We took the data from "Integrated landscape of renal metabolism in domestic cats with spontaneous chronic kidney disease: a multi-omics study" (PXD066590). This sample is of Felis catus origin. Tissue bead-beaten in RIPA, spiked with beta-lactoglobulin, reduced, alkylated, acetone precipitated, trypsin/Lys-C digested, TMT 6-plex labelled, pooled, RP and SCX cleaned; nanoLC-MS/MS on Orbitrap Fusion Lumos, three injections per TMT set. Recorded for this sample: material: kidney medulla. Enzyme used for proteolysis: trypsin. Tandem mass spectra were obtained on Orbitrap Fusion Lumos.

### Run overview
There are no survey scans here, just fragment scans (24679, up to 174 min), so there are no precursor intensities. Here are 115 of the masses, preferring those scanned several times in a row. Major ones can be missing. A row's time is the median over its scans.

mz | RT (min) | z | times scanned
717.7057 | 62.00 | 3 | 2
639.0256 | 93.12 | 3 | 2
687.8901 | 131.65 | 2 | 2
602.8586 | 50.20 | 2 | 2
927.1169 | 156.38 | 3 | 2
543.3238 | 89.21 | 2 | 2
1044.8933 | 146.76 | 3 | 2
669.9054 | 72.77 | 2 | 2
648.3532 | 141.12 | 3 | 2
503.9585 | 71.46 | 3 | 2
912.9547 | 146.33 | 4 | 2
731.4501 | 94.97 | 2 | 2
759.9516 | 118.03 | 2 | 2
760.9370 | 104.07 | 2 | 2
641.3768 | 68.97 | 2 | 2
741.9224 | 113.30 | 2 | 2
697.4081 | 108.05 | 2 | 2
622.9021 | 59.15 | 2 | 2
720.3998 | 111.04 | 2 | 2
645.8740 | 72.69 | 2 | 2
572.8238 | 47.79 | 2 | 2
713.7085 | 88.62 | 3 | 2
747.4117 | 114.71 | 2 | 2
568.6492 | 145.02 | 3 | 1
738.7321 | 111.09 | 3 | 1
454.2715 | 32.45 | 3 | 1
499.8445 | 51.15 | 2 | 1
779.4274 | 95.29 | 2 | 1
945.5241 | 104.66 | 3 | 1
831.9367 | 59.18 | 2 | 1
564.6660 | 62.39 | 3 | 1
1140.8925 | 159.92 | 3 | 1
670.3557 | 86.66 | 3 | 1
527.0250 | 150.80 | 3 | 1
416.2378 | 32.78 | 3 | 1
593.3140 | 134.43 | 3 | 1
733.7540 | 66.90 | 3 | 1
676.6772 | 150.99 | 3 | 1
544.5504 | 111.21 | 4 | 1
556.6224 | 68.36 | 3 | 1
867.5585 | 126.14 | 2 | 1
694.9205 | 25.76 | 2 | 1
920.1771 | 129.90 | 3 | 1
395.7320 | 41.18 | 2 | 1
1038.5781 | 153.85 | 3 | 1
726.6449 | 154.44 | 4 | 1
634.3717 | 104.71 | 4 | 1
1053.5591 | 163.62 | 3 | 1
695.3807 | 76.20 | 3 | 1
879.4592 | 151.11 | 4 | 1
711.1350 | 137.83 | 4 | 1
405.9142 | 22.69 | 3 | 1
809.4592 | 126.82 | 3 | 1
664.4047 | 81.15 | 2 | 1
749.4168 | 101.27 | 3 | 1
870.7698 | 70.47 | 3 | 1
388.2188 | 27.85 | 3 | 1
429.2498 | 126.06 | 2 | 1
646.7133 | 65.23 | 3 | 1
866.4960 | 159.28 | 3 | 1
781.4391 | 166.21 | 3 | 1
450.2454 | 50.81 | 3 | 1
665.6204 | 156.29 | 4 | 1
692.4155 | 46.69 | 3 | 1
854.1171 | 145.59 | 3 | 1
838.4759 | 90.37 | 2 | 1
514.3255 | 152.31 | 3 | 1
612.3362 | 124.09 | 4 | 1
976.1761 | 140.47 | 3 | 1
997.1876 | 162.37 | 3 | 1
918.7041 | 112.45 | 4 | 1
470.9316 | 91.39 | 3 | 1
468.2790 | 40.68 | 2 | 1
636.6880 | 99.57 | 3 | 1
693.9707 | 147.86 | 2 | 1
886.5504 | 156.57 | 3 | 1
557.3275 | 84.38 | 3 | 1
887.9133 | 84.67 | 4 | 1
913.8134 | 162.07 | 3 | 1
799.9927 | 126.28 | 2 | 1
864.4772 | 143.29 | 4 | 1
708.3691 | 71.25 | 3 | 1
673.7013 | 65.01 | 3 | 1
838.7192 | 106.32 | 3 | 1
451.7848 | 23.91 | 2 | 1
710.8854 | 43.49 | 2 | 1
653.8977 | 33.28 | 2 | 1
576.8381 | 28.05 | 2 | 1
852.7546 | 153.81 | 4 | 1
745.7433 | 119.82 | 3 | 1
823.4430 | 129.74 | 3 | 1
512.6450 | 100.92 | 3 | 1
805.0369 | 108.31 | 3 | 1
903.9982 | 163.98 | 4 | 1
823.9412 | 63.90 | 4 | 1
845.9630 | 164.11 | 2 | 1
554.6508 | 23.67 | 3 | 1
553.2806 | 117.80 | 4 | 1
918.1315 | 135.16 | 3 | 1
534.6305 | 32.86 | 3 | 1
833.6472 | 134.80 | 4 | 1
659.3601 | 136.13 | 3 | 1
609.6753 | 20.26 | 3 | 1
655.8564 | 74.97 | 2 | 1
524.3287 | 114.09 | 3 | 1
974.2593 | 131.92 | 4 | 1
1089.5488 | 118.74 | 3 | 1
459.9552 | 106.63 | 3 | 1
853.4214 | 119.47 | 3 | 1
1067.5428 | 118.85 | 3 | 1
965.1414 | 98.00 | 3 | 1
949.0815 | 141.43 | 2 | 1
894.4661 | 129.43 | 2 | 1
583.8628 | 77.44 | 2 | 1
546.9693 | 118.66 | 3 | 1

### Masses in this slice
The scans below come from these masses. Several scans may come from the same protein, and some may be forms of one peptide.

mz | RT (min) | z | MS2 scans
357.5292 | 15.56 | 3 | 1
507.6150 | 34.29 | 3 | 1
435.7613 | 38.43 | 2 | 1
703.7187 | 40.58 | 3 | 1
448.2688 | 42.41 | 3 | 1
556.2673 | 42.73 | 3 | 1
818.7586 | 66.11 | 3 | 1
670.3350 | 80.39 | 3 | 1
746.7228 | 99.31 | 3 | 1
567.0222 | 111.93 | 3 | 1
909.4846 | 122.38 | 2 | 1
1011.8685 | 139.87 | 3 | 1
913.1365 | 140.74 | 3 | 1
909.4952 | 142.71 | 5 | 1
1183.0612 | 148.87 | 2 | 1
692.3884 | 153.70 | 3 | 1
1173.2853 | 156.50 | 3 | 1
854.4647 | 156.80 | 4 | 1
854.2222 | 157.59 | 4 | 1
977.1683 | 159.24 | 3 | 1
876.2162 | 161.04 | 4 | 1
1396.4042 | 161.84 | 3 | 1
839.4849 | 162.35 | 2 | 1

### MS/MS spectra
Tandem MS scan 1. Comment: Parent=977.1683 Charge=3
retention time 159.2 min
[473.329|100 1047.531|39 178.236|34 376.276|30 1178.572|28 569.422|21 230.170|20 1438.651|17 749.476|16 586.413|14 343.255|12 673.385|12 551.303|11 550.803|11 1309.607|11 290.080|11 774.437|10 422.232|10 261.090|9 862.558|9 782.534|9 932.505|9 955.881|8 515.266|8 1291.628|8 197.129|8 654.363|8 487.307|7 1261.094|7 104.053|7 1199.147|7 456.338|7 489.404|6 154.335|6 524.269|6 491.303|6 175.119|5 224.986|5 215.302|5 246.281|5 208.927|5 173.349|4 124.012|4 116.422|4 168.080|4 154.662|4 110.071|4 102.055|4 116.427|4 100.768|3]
Proposed sequence: (tmt)-LSGWTSADMMELC(cam)EVQLYLPK(tmt)
How sure: secure, 99%
Source protein: Serpin B10 (SERPINB10, A0ABI7X796)
Annotated peaks:
* 376.276 = y1
* 473.329 = y2
* 586.413 = y3
* 749.476 = y4
* 862.558 = y5
* 343.255 = b1
* 487.307 = b3
* 673.385 = b4
* 774.437 = b5
* 932.505 = b7
* 1047.531 = b8
* 1178.572 = b9
* 1309.607 = b10
* 1438.651 = b11
* 261.090 = int ME
* 290.080 = int C(cam)E
* 102.055 = imm(E)
* 104.053 = imm(M)
* 230.170 = whole tag

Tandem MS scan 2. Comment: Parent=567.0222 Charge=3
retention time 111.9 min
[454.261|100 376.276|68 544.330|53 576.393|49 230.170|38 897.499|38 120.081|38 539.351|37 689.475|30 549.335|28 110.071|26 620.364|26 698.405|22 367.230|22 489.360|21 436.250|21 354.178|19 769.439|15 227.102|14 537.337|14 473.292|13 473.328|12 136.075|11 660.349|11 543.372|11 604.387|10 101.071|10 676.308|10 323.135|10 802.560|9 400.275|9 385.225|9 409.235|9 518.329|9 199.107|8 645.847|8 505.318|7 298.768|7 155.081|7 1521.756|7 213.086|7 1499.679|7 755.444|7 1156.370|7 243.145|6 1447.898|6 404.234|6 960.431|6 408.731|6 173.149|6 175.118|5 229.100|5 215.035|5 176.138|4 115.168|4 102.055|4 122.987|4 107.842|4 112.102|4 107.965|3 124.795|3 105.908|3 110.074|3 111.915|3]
Proposed sequence: (tmt)-SGVAPGAQILSIK(tmt)
How sure: secure, 99%
Source protein: Tripeptidyl-peptidase 2 (TPP2, A0ABI7WPX7)
Annotated peaks:
* 376.276 = y1
* 489.360 = y2
* 576.393 = y3
* 689.475 = y4
* 802.560 = y5
* 473.292 = b3
* 544.330 = b4
* 698.405 = b6
* 769.439 = b7
* 897.499 = b8
* 354.178 = int PGAQ
* 101.071 = imm(Q)
* 230.170 = whole tag

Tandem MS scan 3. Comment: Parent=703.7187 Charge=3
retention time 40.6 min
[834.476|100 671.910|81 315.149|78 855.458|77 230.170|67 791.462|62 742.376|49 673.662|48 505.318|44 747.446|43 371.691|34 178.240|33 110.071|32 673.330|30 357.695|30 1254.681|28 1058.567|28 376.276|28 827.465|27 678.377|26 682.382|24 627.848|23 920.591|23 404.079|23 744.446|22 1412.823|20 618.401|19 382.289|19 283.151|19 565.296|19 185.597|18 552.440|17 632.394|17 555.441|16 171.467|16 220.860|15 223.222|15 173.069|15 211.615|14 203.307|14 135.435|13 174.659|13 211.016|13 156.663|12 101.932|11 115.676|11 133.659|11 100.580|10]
Proposed sequence: (tmt)-DHM(ox)LIPVSHSELEK(tmt)
How sure: secure, 99%
Source protein: Dimethylargininase (DDAH1, A0ABI7YPM5)
Annotated peaks:
* 376.276 = y1
* 505.318 = y2
* 618.401 = y3
* 747.446 = y4
* 834.476 = y5
* 1058.567 = y7
* 1254.681 = y9
* 627.848 = y9 2+
* 315.149 = b3 2+
* 742.376 = b4
* 371.691 = b4 2+
* 855.458 = b5
* 565.296 = b3-CH4SO
* 678.377 = b4-CH4SO
* 791.462 = b5-CH4SO
* 827.465 = a5
* 682.382 = p-CH4SO 3+
* 110.071 = imm(H)
* 230.170 = whole tag

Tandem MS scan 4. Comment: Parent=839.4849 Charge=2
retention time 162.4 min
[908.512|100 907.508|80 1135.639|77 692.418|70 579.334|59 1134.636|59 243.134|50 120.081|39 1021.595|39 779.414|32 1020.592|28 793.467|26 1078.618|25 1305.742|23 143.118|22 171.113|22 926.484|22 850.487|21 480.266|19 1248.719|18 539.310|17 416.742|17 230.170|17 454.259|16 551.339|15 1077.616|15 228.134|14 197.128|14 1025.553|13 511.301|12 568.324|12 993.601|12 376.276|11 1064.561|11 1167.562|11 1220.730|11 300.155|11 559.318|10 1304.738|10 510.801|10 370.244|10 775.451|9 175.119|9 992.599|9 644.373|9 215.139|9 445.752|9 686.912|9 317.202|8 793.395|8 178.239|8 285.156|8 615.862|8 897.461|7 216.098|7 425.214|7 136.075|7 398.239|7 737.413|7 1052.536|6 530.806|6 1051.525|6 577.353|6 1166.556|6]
Proposed sequence: (tmt)-SYVITGGLGGLGLEL
How sure: secure, 99%
Source protein: Fatty acid synthase (FASN, A0ABI7YDG3)
Annotated peaks:
* 317.202 = b1
* 480.266 = b2
* 579.334 = b3
* 692.418 = b4
* 793.467 = b5
* 850.487 = b6
* 907.508 = b7
* 1020.592 = b8
* 1077.616 = b9
* 1134.636 = b10
* 1304.738 = b12
* 243.134 = y2-H2O
* 775.451 = b5-H2O
* 551.339 = a3
* 992.599 = a8
* 216.098 = int TGG
* 228.134 = int GGL
* 285.156 = int GGLG
* 300.155 = int GLE
* 136.075 = imm(Y)
* 230.170 = whole tag
* 1135.639 = b10 M+1

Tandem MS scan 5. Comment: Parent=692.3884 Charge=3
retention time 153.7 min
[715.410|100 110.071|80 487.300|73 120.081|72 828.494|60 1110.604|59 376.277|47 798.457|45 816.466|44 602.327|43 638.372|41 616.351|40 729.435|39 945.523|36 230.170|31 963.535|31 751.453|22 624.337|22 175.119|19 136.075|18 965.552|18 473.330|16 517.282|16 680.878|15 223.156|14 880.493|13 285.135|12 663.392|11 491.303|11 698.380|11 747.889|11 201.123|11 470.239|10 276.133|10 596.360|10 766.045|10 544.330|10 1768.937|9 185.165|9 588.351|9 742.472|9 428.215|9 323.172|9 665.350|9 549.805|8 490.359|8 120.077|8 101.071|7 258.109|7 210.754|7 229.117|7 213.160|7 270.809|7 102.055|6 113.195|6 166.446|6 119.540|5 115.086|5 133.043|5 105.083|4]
Proposed sequence: (tmt)-DATVLSFFHILN(deam)GAALR
How sure: secure, 99%
Source protein: PROP1-like PPR domain-containing protein (LRPPRC, A0ABI7XU63)
Annotated peaks:
* 175.119 = y1
* 487.300 = y5
* 602.327 = y6
* 715.410 = y7
* 828.494 = y8
* 965.552 = y9
* 517.282 = b3
* 616.351 = b4
* 729.435 = b5
* 816.466 = b6
* 963.535 = b7
* 1110.604 = b8
* 624.337 = b9 2+
* 680.878 = b10 2+
* 698.380 = y7-NH3
* 665.350 = y12-NH3 2+
* 798.457 = b6-H2O
* 945.523 = b7-H2O
* 588.351 = a4
* 185.165 = int VL-CO
* 201.123 = int TV
* 213.160 = int VL
* 229.117 = int LN(deam)
* 285.135 = int FH
* 110.071 = imm(H)
* 120.081 = imm(F)
* 230.170 = whole tag

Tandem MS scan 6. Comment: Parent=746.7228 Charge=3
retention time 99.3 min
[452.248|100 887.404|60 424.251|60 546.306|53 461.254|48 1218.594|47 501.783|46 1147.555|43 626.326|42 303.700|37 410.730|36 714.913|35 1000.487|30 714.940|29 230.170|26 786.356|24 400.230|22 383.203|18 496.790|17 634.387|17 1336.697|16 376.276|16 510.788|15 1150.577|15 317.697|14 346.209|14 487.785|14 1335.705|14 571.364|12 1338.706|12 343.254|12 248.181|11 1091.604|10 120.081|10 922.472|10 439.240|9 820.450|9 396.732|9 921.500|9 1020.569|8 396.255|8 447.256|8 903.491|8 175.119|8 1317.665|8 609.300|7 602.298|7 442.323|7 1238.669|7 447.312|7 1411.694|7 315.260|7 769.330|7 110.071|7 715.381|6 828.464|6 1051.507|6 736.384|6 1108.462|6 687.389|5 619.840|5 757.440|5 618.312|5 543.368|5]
Proposed sequence: (tmt)-GHPLGETVAFLTC(cam)PEPQR
How sure: secure, 99%
Source protein: Fatty acid synthase (FASN, A0ABI7YDG3)
Annotated peaks:
* 175.119 = y1
* 400.230 = y3
* 626.326 = y5
* 786.356 = y6
* 887.404 = y7
* 1000.487 = y8
* 1147.555 = y9
* 1218.594 = y10
* 1317.665 = y11
* 424.251 = b2
* 634.387 = b4
* 317.697 = b4 2+
* 346.209 = b5 2+
* 820.450 = b6
* 410.730 = b6 2+
* 921.500 = b7
* 461.254 = b7 2+
* 1020.569 = b8
* 510.788 = b8 2+
* 1091.604 = b9
* 546.306 = b9 2+
* 1238.669 = b10
* 619.840 = b10 2+
* 383.203 = y3-NH3
* 609.300 = y5-NH3
* 769.330 = y6-NH3
* 903.491 = b7-H2O
* 452.248 = b7-H2O 2+
* 501.783 = b8-H2O 2+
* 396.255 = a2
* 110.071 = imm(H)
* 120.081 = imm(F)
* 230.170 = whole tag

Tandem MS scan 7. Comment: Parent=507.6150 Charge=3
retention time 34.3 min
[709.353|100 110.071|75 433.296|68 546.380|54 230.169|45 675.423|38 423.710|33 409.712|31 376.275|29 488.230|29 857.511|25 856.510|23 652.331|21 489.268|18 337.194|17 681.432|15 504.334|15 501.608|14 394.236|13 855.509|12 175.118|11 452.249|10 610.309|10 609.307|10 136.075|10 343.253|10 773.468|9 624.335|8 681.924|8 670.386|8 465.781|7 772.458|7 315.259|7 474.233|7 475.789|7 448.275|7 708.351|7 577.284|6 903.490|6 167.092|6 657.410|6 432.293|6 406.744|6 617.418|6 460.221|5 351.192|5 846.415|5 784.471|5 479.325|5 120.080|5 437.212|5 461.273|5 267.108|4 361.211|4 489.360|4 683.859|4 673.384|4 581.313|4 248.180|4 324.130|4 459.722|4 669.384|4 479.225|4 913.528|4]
Proposed sequence: (tmt)-MGAYGHEIGK(tmt)
How sure: secure, 99%
Source protein: Kynureninase (KYNU, A0ABI7Z8M7)
Annotated peaks:
* 376.275 = y1
* 433.296 = y2
* 546.380 = y3
* 675.423 = y4
* 406.744 = y5 2+
* 361.211 = b1
* 489.268 = b3
* 652.331 = b4
* 709.353 = b5
* 846.415 = b6
* 423.710 = b6 2+
* 488.230 = b7 2+
* 657.410 = y4-H2O
* 479.225 = b7-H2O 2+
* 461.273 = a3
* 624.335 = a4
* 501.608 = p-H2O 3+
* 267.108 = int HE
* 324.130 = int GHE
* 437.212 = int GHEI
* 110.071 = imm(H)
* 136.075 = imm(Y)
* 230.169 = whole tag

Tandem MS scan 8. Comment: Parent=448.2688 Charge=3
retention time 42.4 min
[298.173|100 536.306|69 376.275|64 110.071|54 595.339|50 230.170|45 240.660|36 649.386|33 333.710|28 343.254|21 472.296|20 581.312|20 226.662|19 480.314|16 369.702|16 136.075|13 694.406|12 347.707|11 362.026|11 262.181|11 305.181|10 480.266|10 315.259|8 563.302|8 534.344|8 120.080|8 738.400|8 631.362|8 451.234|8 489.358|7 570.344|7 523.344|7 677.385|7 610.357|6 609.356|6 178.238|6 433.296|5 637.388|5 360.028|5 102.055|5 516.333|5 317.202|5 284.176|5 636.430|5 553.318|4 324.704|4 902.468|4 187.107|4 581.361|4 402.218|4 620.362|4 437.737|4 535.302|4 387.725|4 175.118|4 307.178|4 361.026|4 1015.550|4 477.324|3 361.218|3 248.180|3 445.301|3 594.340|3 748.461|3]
Proposed sequence: (tmt)-IHDVLC(cam)K(tmt)
How sure: secure, 99%
Source protein: PROP1-like PPR domain-containing protein (LRPPRC, A0ABI7XU63)
Annotated peaks:
* 376.275 = y1
* 536.306 = y2
* 649.386 = y3
* 748.461 = y4
* 343.254 = b1
* 480.314 = b2
* 240.660 = b2 2+
* 595.339 = b3
* 298.173 = b3 2+
* 694.406 = b4
* 347.707 = b4 2+
* 315.259 = a1
* 110.071 = imm(H)
* 230.170 = whole tag

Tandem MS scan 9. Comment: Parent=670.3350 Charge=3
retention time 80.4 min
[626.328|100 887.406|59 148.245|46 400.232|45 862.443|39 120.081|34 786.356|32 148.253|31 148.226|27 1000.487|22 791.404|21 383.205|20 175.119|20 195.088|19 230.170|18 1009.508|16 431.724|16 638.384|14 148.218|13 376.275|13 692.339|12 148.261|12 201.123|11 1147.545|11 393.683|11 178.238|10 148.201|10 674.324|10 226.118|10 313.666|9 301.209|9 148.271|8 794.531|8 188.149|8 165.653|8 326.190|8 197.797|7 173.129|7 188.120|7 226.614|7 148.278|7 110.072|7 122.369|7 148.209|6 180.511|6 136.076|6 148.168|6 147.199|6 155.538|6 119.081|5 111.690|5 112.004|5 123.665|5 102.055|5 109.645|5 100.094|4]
Compared with scan 6, this peptide measures about 229.16 Da lighter. Shared peaks include scan 6's y1, y3, y5, y6, y7 and y8. Shifted by that mass, divided by the ion's charge: that scan's b2 to 195.088, b7 to 692.339, b8 to 791.404, b9 to 862.443, b9 2+ to 431.724.
Proposed sequence: GHPLGETVAFLTC(cam)PEPQR
How sure: secure, 99%
Source protein: Fatty acid synthase (FASN, A0ABI7YDG3)
Annotated peaks:
* 175.119 = y1
* 400.232 = y3
* 626.328 = y5
* 313.666 = y5 2+
* 786.356 = y6
* 393.683 = y6 2+
* 887.406 = y7
* 1000.487 = y8
* 195.088 = b2
* 692.339 = b7
* 791.404 = b8
* 862.443 = b9
* 431.724 = b9 2+
* 1009.508 = b10
* 383.205 = y3-NH3
* 674.324 = b7-H2O
* 173.129 = int TV-CO
* 201.123 = int TV
* 226.118 = int PQ
* 102.055 = imm(E)
* 110.072 = imm(H)
* 120.081 = imm(F)

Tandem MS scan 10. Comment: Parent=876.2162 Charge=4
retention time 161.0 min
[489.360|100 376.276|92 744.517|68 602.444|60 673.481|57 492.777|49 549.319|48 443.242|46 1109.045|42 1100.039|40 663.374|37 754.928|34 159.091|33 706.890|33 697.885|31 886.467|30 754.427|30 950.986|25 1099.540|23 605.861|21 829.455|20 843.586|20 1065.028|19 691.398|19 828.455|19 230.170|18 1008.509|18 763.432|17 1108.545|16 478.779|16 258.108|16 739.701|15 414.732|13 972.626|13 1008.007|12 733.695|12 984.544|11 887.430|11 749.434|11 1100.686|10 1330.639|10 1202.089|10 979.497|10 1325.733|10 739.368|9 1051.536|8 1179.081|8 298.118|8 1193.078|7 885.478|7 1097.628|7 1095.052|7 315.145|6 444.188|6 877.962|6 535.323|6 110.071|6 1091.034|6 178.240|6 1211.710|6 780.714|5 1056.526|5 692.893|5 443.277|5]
Proposed sequence: (tmt)-NVTFHGVLLDSLMDEGGNSWQEVAALLK(tmt)
How sure: secure, 99%
Source protein: Fatty acid synthase (FASN, A0ABI7YDG3)
Annotated peaks:
* 376.276 = y1
* 489.360 = y2
* 602.444 = y3
* 673.481 = y4
* 744.517 = y5
* 843.586 = y6
* 972.626 = y7
* 1100.686 = y8
* 443.277 = b2
* 691.398 = b4
* 828.455 = b5
* 414.732 = b5 2+
* 885.478 = b6
* 443.242 = b6 2+
* 984.544 = b7
* 492.777 = b7 2+
* 1097.628 = b8
* 549.319 = b8 2+
* 605.861 = b9 2+
* 1325.733 = b10
* 663.374 = b10 2+
* 706.890 = b11 2+
* 763.432 = b12 2+
* 886.467 = b14 2+
* 950.986 = b15 2+
* 979.497 = b16 2+
* 1008.007 = b17 2+
* 1065.028 = b18 2+
* 1108.545 = b19 2+
* 697.885 = b11-H2O 2+
* 754.427 = b12-H2O 2+
* 1099.540 = b19-H2O 2+
* 1100.039 = b19-NH3 2+
* 1193.078 = b20-NH3 2+
* 258.108 = int QE
* 315.145 = int WQ
* 444.188 = int WQE
* 110.071 = imm(H)
* 159.091 = imm(W)
* 230.170 = whole tag
* 754.928 = b12-H2O 2+ M+1
* 1008.509 = b17 2+ M+1
* 1109.045 = b19 2+ M+1

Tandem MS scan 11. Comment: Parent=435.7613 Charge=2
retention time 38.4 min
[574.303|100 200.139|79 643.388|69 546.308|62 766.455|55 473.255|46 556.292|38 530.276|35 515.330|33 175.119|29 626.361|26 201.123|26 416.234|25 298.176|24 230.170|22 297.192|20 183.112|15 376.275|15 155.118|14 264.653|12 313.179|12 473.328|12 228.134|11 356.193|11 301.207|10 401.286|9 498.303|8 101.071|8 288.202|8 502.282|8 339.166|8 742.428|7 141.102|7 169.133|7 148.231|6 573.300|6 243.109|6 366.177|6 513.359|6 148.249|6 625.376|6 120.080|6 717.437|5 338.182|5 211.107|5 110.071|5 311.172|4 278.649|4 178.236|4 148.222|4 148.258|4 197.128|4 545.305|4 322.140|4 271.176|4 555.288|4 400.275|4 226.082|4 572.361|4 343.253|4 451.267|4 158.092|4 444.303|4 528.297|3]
Proposed sequence: no confident match

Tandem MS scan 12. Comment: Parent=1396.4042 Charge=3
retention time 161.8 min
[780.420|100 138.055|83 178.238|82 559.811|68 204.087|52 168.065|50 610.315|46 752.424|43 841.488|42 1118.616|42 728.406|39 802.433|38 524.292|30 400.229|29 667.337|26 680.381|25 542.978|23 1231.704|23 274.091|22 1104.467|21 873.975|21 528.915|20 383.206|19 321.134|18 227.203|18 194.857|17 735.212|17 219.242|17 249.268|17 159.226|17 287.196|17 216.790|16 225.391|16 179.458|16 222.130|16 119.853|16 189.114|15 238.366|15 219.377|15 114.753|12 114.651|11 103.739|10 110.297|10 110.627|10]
Proposed sequence: (tmt)-QHDGLPGLAIQWGAVGDVGIVLESMGSNDVVIGGTLPQR selected as M+2
How sure: probable, 85%
Source protein: Fatty acid synthase (FASN, A0ABI7YDG3)
Annotated peaks:
* 400.229 = y3
* 728.406 = y7
* 841.488 = y8
* 610.315 = b3
* 667.337 = b4
* 780.420 = b5
* 524.292 = b8 2+
* 1118.616 = b9
* 559.811 = b9 2+
* 1231.704 = b10
* 680.381 = b11 2+
* 383.206 = y3-NH3
* 752.424 = a5

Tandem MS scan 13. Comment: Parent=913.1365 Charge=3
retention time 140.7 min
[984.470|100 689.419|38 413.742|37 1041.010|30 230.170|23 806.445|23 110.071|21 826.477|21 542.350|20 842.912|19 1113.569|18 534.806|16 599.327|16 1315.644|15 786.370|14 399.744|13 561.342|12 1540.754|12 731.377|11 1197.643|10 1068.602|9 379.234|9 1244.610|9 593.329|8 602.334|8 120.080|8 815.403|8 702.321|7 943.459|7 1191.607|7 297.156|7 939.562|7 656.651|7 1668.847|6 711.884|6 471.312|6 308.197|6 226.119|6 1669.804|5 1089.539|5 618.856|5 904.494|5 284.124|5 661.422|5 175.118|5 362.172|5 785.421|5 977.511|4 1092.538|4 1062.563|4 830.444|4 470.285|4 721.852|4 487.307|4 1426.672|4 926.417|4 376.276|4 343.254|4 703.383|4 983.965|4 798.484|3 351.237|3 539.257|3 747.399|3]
Proposed sequence: (tmt)-LQAFHIEEPQAMGLQLYYNSR
How sure: secure, 99%
Source protein: Serpin B10 (SERPINB10, A0ABI7X796)
Annotated peaks:
* 175.118 = y1
* 539.257 = y4
* 702.321 = y5
* 815.403 = y6
* 943.459 = y7
* 1113.569 = y9
* 1244.610 = y10
* 1315.644 = y11
* 1540.754 = y13
* 1669.804 = y14
* 343.254 = b1
* 471.312 = b2
* 542.350 = b3
* 689.419 = b4
* 826.477 = b5
* 413.742 = b5 2+
* 939.562 = b6
* 470.285 = b6 2+
* 1068.602 = b7
* 534.806 = b7 2+
* 1197.643 = b8
* 599.327 = b8 2+
* 711.884 = b10 2+
* 747.399 = b11 2+
* 1426.672 = y12-NH3
* 661.422 = a4
* 798.484 = a5
* 226.119 = int PQ
* 297.156 = int PQA
* 110.071 = imm(H)
* 120.080 = imm(F)
* 230.170 = whole tag

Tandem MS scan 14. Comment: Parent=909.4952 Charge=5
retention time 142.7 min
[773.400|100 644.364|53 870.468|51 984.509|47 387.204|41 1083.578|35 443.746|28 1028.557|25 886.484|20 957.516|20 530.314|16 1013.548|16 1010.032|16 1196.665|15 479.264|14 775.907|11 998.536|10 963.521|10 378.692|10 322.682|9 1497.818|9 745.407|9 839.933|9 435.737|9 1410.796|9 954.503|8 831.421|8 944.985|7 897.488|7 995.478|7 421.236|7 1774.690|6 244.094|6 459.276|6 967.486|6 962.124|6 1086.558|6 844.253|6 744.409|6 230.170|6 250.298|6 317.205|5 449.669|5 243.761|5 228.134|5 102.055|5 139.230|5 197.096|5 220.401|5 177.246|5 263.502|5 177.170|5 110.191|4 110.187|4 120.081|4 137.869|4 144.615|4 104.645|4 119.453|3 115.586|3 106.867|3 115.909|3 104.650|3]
Proposed sequence: (tmt)-AGTANELAAPTPK(tmt)EDTPAGQQAQLNLSTLLVNPEGPTLTR
How sure: probable, 90%
Source protein: Fatty acid synthase (FASN, A0ABI7YDG3)
Annotated peaks:
* 870.468 = y8
* 435.737 = y8 2+
* 984.509 = y9
* 1083.578 = y10
* 1196.665 = y11
* 1410.796 = y13
* 1497.818 = y14
* 459.276 = b3
* 530.314 = b4
* 773.400 = b6
* 886.484 = b7
* 957.516 = b8
* 1028.557 = b9
* 1013.548 = b16 2+
* 967.486 = y9-NH3
* 954.503 = b15-NH3 2+
* 745.407 = a6
* 228.134 = int LN
* 244.094 = int NE
* 897.488 = int PTPK(tmt)ED
* 102.055 = imm(E)
* 230.170 = whole tag

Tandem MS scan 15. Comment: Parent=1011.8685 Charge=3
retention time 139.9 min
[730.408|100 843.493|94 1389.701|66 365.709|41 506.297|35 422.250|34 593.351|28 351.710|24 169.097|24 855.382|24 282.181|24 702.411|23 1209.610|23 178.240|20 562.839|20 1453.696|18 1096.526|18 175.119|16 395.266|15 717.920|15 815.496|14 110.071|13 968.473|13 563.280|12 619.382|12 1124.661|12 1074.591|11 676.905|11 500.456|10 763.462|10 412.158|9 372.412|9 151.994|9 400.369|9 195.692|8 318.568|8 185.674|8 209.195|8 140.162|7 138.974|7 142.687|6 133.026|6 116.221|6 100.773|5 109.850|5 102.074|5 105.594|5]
Proposed sequence: (tmt)-LYSHIPALLNTQPM(ox)LQLEYTATDR
How sure: secure, 99%
Source protein: Fatty acid synthase (FASN, A0ABI7YDG3)
Annotated peaks:
* 175.119 = y1
* 563.280 = y5
* 855.382 = y7
* 968.473 = y8
* 1096.526 = y9
* 1209.610 = y10
* 1453.696 = y12
* 593.351 = b3
* 730.408 = b4
* 365.709 = b4 2+
* 843.493 = b5
* 422.250 = b5 2+
* 506.297 = b7 2+
* 1124.661 = b8
* 562.839 = b8 2+
* 619.382 = b9 2+
* 1389.701 = y12-CH4SO
* 717.920 = b11-H2O 2+
* 702.411 = a4
* 815.496 = a5
* 169.097 = int PA
* 282.181 = int IPA
* 395.266 = int IPAL
* 110.071 = imm(H)

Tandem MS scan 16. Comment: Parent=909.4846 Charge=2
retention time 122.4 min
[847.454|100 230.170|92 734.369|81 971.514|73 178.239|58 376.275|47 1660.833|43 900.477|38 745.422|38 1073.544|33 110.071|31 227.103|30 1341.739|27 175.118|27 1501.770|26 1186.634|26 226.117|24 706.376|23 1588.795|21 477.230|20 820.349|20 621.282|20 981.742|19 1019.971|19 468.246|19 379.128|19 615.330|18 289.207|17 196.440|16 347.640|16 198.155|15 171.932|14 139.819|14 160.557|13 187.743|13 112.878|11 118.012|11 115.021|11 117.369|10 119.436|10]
Proposed sequence: (tmt)-SC(cam)GSLLPELQLSER
How sure: secure, 99%
Source protein: PROP1-like PPR domain-containing protein (LRPPRC, A0ABI7XU63)
Annotated peaks:
* 175.118 = y1
* 745.422 = y6
* 971.514 = y8
* 1341.739 = y12
* 1501.770 = y13
* 477.230 = b2
* 621.282 = b4
* 734.369 = b5
* 847.454 = b6
* 1073.544 = b8
* 1186.634 = b9
* 289.207 = a1
* 706.376 = a5
* 900.477 = p-H2O 2+
* 227.103 = int PE
* 468.246 = int PELQ
* 230.170 = whole tag

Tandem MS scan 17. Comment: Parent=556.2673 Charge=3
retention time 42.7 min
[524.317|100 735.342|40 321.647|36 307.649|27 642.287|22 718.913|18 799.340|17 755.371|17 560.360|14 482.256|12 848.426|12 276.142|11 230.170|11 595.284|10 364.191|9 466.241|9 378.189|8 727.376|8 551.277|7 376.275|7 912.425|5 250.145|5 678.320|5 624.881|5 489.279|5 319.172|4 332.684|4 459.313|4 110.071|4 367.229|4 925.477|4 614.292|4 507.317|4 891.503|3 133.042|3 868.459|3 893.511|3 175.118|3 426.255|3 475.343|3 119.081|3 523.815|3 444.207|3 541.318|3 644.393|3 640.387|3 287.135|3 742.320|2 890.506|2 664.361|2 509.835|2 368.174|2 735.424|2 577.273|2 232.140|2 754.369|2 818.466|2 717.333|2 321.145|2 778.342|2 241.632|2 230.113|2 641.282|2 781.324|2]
Proposed sequence: (tmt)-HDC(cam)LLGM(ox)EFSGR
How sure: secure, 99%
Source protein: Fatty acid synthase (FASN, A0ABI7YDG3)
Annotated peaks:
* 175.118 = y1
* 232.140 = y2
* 319.172 = y3
* 466.241 = y4
* 595.284 = y5
* 742.320 = y6
* 799.340 = y7
* 912.425 = y8
* 367.229 = b1
* 482.256 = b2
* 241.632 = b2 2+
* 642.287 = b3
* 321.647 = b3 2+
* 755.371 = b4
* 378.189 = b4 2+
* 868.459 = b5
* 925.477 = b6
* 577.273 = y5-H2O
* 678.320 = y6-CH4SO
* 735.342 = y7-CH4SO
* 781.324 = y7-H2O
* 848.426 = y8-CH4SO
* 614.292 = a3
* 727.376 = a4
* 110.071 = imm(H)
* 133.042 = imm(C(cam))
* 230.170 = whole tag

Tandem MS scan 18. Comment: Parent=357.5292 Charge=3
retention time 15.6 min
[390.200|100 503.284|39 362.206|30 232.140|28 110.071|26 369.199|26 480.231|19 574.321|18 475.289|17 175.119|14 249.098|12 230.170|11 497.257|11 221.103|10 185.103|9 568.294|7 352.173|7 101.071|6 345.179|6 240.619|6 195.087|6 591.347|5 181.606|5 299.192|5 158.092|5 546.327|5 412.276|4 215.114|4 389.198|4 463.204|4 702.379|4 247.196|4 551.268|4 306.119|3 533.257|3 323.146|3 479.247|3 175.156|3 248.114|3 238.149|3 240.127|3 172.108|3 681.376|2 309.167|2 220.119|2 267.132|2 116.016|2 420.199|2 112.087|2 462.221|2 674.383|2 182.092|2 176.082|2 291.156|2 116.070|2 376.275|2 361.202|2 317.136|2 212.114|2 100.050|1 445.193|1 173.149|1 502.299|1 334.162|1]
Proposed sequence: (tmt)-C(cam)LAQHGR
How sure: secure, 99%
Source protein: Fatty acid synthase (FASN, A0ABI7YDG3)
Annotated peaks:
* 175.119 = y1
* 232.140 = y2
* 369.199 = y3
* 185.103 = y3 2+
* 497.257 = y4
* 568.294 = y5
* 681.376 = y6
* 390.200 = b1
* 503.284 = b2
* 574.321 = b3
* 702.379 = b4
* 158.092 = y1-NH3
* 215.114 = y2-NH3
* 352.173 = y3-NH3
* 479.247 = y4-H2O
* 480.231 = y4-NH3
* 240.619 = y4-NH3 2+
* 551.268 = y5-NH3
* 362.206 = a1
* 475.289 = a2
* 546.327 = a3
* 674.383 = a4
* 195.087 = int HG
* 323.146 = int QHG
* 101.071 = imm(Q)
* 110.071 = imm(H)
* 112.087 = imm(R-NH3)
* 230.170 = whole tag

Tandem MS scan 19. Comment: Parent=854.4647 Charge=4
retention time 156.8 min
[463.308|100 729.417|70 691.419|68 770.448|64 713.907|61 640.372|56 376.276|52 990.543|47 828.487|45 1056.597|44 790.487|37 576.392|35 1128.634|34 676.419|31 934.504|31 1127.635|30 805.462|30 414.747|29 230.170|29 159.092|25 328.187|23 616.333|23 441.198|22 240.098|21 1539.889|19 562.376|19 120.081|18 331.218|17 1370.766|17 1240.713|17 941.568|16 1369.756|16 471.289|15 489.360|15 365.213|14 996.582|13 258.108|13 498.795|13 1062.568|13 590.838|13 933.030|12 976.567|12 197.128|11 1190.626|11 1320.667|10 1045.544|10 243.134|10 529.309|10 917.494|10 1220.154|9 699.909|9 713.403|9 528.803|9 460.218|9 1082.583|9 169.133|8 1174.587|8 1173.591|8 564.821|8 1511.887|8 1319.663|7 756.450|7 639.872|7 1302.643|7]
Proposed sequence: (tmt)-RPVLWDSPVFLPVEDPSFQWVN(deam)SLK(tmt)
How sure: secure, 99%
Source protein: Fatty acid synthase (FASN, A0ABI7YDG3)
Annotated peaks:
* 376.276 = y1
* 489.360 = y2
* 576.392 = y3
* 691.419 = y4
* 790.487 = y5
* 976.567 = y6
* 996.582 = b6
* 498.795 = b6 2+
* 590.838 = b8 2+
* 640.372 = b9 2+
* 713.907 = b10 2+
* 1539.889 = b11
* 770.448 = b11 2+
* 933.030 = b14 2+
* 990.543 = b15 2+
* 1082.583 = b17 2+
* 1220.154 = b19 2+
* 1511.887 = a11
* 441.198 = int PVED
* 460.218 = int PSFQ
* 120.081 = imm(F)
* 159.092 = imm(W)
* 230.170 = whole tag

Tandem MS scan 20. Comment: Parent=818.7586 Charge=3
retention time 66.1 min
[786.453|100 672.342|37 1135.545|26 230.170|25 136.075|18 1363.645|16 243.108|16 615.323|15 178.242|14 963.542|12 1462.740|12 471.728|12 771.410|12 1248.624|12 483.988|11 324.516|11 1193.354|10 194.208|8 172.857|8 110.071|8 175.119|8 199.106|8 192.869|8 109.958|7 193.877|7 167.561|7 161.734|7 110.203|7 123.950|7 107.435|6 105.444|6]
Proposed sequence: unknown

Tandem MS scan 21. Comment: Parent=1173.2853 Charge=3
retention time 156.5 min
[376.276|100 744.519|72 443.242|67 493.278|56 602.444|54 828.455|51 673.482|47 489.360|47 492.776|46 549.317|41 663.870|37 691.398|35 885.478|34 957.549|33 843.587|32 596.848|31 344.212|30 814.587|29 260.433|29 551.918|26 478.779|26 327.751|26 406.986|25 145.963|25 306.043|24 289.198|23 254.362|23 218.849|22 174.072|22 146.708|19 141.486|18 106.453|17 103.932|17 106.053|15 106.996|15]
Relative to scan 10, this peptide measures about 16.00 Da heavier. Shared peaks include scan 10's b7 2+, b8 2+, y1, y2, y3, y4, y5 and y6.
Proposed sequence: (tmt)-NVTFHGVLLDSLM(ox)DEGGNSWQEVAALLK(tmt)
How sure: probable, 90%
Source protein: Fatty acid synthase (FASN, A0ABI7YDG3)
Annotated peaks:
* 376.276 = y1
* 489.360 = y2
* 602.444 = y3
* 673.482 = y4
* 744.519 = y5
* 843.587 = y6
* 344.212 = b1
* 691.398 = b4
* 828.455 = b5
* 885.478 = b6
* 443.242 = b6 2+
* 492.776 = b7 2+
* 549.317 = b8 2+
* 493.278 = b7 2+ M+1

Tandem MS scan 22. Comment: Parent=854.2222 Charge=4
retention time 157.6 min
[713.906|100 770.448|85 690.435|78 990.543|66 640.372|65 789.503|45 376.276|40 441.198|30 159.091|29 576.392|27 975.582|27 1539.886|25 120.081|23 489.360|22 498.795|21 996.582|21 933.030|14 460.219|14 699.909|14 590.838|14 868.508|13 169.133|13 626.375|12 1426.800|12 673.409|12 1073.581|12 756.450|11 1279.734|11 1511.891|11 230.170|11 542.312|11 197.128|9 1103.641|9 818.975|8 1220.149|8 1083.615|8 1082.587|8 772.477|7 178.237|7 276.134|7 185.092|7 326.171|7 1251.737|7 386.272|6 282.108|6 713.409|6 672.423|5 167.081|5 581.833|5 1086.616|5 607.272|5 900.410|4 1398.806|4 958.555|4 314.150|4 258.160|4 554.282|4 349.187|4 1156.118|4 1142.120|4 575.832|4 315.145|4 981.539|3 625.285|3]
Relative to scan 19, this peptide measures about 0.97 Da lighter. Shared peaks include that scan's b11 2+, b14 2+, b15 2+, b17 2+, b19 2+, y1, y2 and y3. Shifted by that mass: that scan's y4 to 690.435, y5 to 789.503, y6 to 975.582.
Proposed sequence: (tmt)-RPVLWDSPVFLPVEDPSFQWVNSLK(tmt)
How sure: secure, 99%
Source protein: Fatty acid synthase (FASN, A0ABI7YDG3)
Annotated peaks:
* 376.276 = y1
* 489.360 = y2
* 576.392 = y3
* 690.435 = y4
* 789.503 = y5
* 975.582 = y6
* 1103.641 = y7
* 386.272 = b1
* 996.582 = b6
* 498.795 = b6 2+
* 1083.615 = b7
* 542.312 = b7 2+
* 590.838 = b8 2+
* 1279.734 = b9
* 640.372 = b9 2+
* 1426.800 = b10
* 713.906 = b10 2+
* 1539.886 = b11
* 770.448 = b11 2+
* 818.975 = b12 2+
* 868.508 = b13 2+
* 933.030 = b14 2+
* 990.543 = b15 2+
* 1082.587 = b17 2+
* 1156.118 = b18 2+
* 1220.149 = b19 2+
* 672.423 = y4-H2O
* 673.409 = y4-NH3
* 772.477 = y5-NH3
* 958.555 = y6-NH3
* 1086.616 = y7-NH3
* 581.833 = b8-H2O 2+
* 981.539 = b15-H2O 2+
* 1073.581 = b17-H2O 2+
* 1251.737 = a9
* 1398.806 = a10
* 1511.891 = a11
* 167.081 = int SP-H2O
* 169.133 = int PV-CO
* 185.092 = int SP
* 197.128 = int PV
* 276.134 = int FQ
* 315.145 = int QW
* 326.171 = int PVE
* 441.198 = int PVED
* 460.219 = int PSFQ
* 625.285 = int PVEDPS
* 120.081 = imm(F)
* 159.091 = imm(W)
* 230.170 = whole tag

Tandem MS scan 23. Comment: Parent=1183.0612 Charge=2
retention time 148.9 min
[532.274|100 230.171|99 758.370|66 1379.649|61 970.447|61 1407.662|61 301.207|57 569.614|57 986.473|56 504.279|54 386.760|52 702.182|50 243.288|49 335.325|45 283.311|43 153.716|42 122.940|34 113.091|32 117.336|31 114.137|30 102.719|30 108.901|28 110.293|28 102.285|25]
Proposed sequence: (tmt)-AAC(cam)PELDYFVAFSSVSC(cam)GR
How sure: probable, 90%
Source protein: Fatty acid synthase (FASN, A0ABI7YDG3)
Annotated peaks:
* 970.447 = y9
* 1379.649 = y12
* 301.207 = b1
* 532.274 = b3
* 758.370 = b5
* 986.473 = b7
* 504.279 = a3
* 230.171 = whole tag

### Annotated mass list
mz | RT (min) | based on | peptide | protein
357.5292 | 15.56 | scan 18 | (tmt)-C(cam)LAQHGR | FASN
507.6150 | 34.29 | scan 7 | (tmt)-MGAYGHEIGK(tmt) | KYNU
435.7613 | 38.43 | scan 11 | unassigned | -
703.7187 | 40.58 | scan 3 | (tmt)-DHM(ox)LIPVSHSELEK(tmt) | DDAH1
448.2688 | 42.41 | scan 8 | (tmt)-IHDVLC(cam)K(tmt) | LRPPRC
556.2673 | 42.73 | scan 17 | (tmt)-HDC(cam)LLGM(ox)EFSGR | FASN
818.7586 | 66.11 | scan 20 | unassigned | -
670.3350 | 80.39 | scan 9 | GHPLGETVAFLTC(cam)PEPQR | FASN
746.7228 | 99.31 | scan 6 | (tmt)-GHPLGETVAFLTC(cam)PEPQR | FASN
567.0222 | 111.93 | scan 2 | (tmt)-SGVAPGAQILSIK(tmt) | TPP2
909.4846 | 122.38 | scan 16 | (tmt)-SC(cam)GSLLPELQLSER | LRPPRC
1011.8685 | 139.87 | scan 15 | (tmt)-LYSHIPALLNTQPM(ox)LQLEYTATDR | FASN
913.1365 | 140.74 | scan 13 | (tmt)-LQAFHIEEPQAMGLQLYYNSR | SERPINB10
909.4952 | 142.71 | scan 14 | (tmt)-AGTANELAAPTPK(tmt)EDTPAGQQAQLNLSTLLVNPEGPTLTR | FASN
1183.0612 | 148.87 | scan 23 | (tmt)-AAC(cam)PELDYFVAFSSVSC(cam)GR | FASN
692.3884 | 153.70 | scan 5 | (tmt)-DATVLSFFHILN(deam)GAALR | LRPPRC
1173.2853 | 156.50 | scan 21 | (tmt)-NVTFHGVLLDSLM(ox)DEGGNSWQEVAALLK(tmt) | FASN
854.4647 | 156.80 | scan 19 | (tmt)-RPVLWDSPVFLPVEDPSFQWVN(deam)SLK(tmt) | FASN
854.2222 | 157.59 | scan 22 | (tmt)-RPVLWDSPVFLPVEDPSFQWVNSLK(tmt) | FASN
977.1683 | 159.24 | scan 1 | (tmt)-LSGWTSADMMELC(cam)EVQLYLPK(tmt) | SERPINB10
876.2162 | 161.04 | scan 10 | (tmt)-NVTFHGVLLDSLMDEGGNSWQEVAALLK(tmt) | FASN
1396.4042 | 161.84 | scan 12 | (tmt)-QHDGLPGLAIQWGAVGDVGIVLESMGSNDVVIGGTLPQR selected as M+2 | FASN
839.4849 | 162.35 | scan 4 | (tmt)-SYVITGGLGGLGLEL | FASN

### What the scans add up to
- Scans 1 and 13: 2 peptides of Serpin B10 (SERPINB10, A0ABI7X796). These scans cover residues 225-245 and 272-292 of its 396 residues.
- Scans 4, 6, 9, 10, 12, 14, 15, 17, 18, 19, 21, 22 and 23: 10 peptides of Fatty acid synthase (FASN, A0ABI7YDG3). These scans cover residues 1407-1430, 1505-1522, 1561-1585, 1750-1761, 1914-1920, 1943-1970, 2041-2055, 2163-2181, 2204-2242 and 2350-2389 of its 2668 residues.
- Scans 5, 8 and 16: 3 peptides of PROP1-like PPR domain-containing protein (LRPPRC, A0ABI7XU63). These scans cover residues 129-142, 793-809 and 868-874 of its 1404 residues.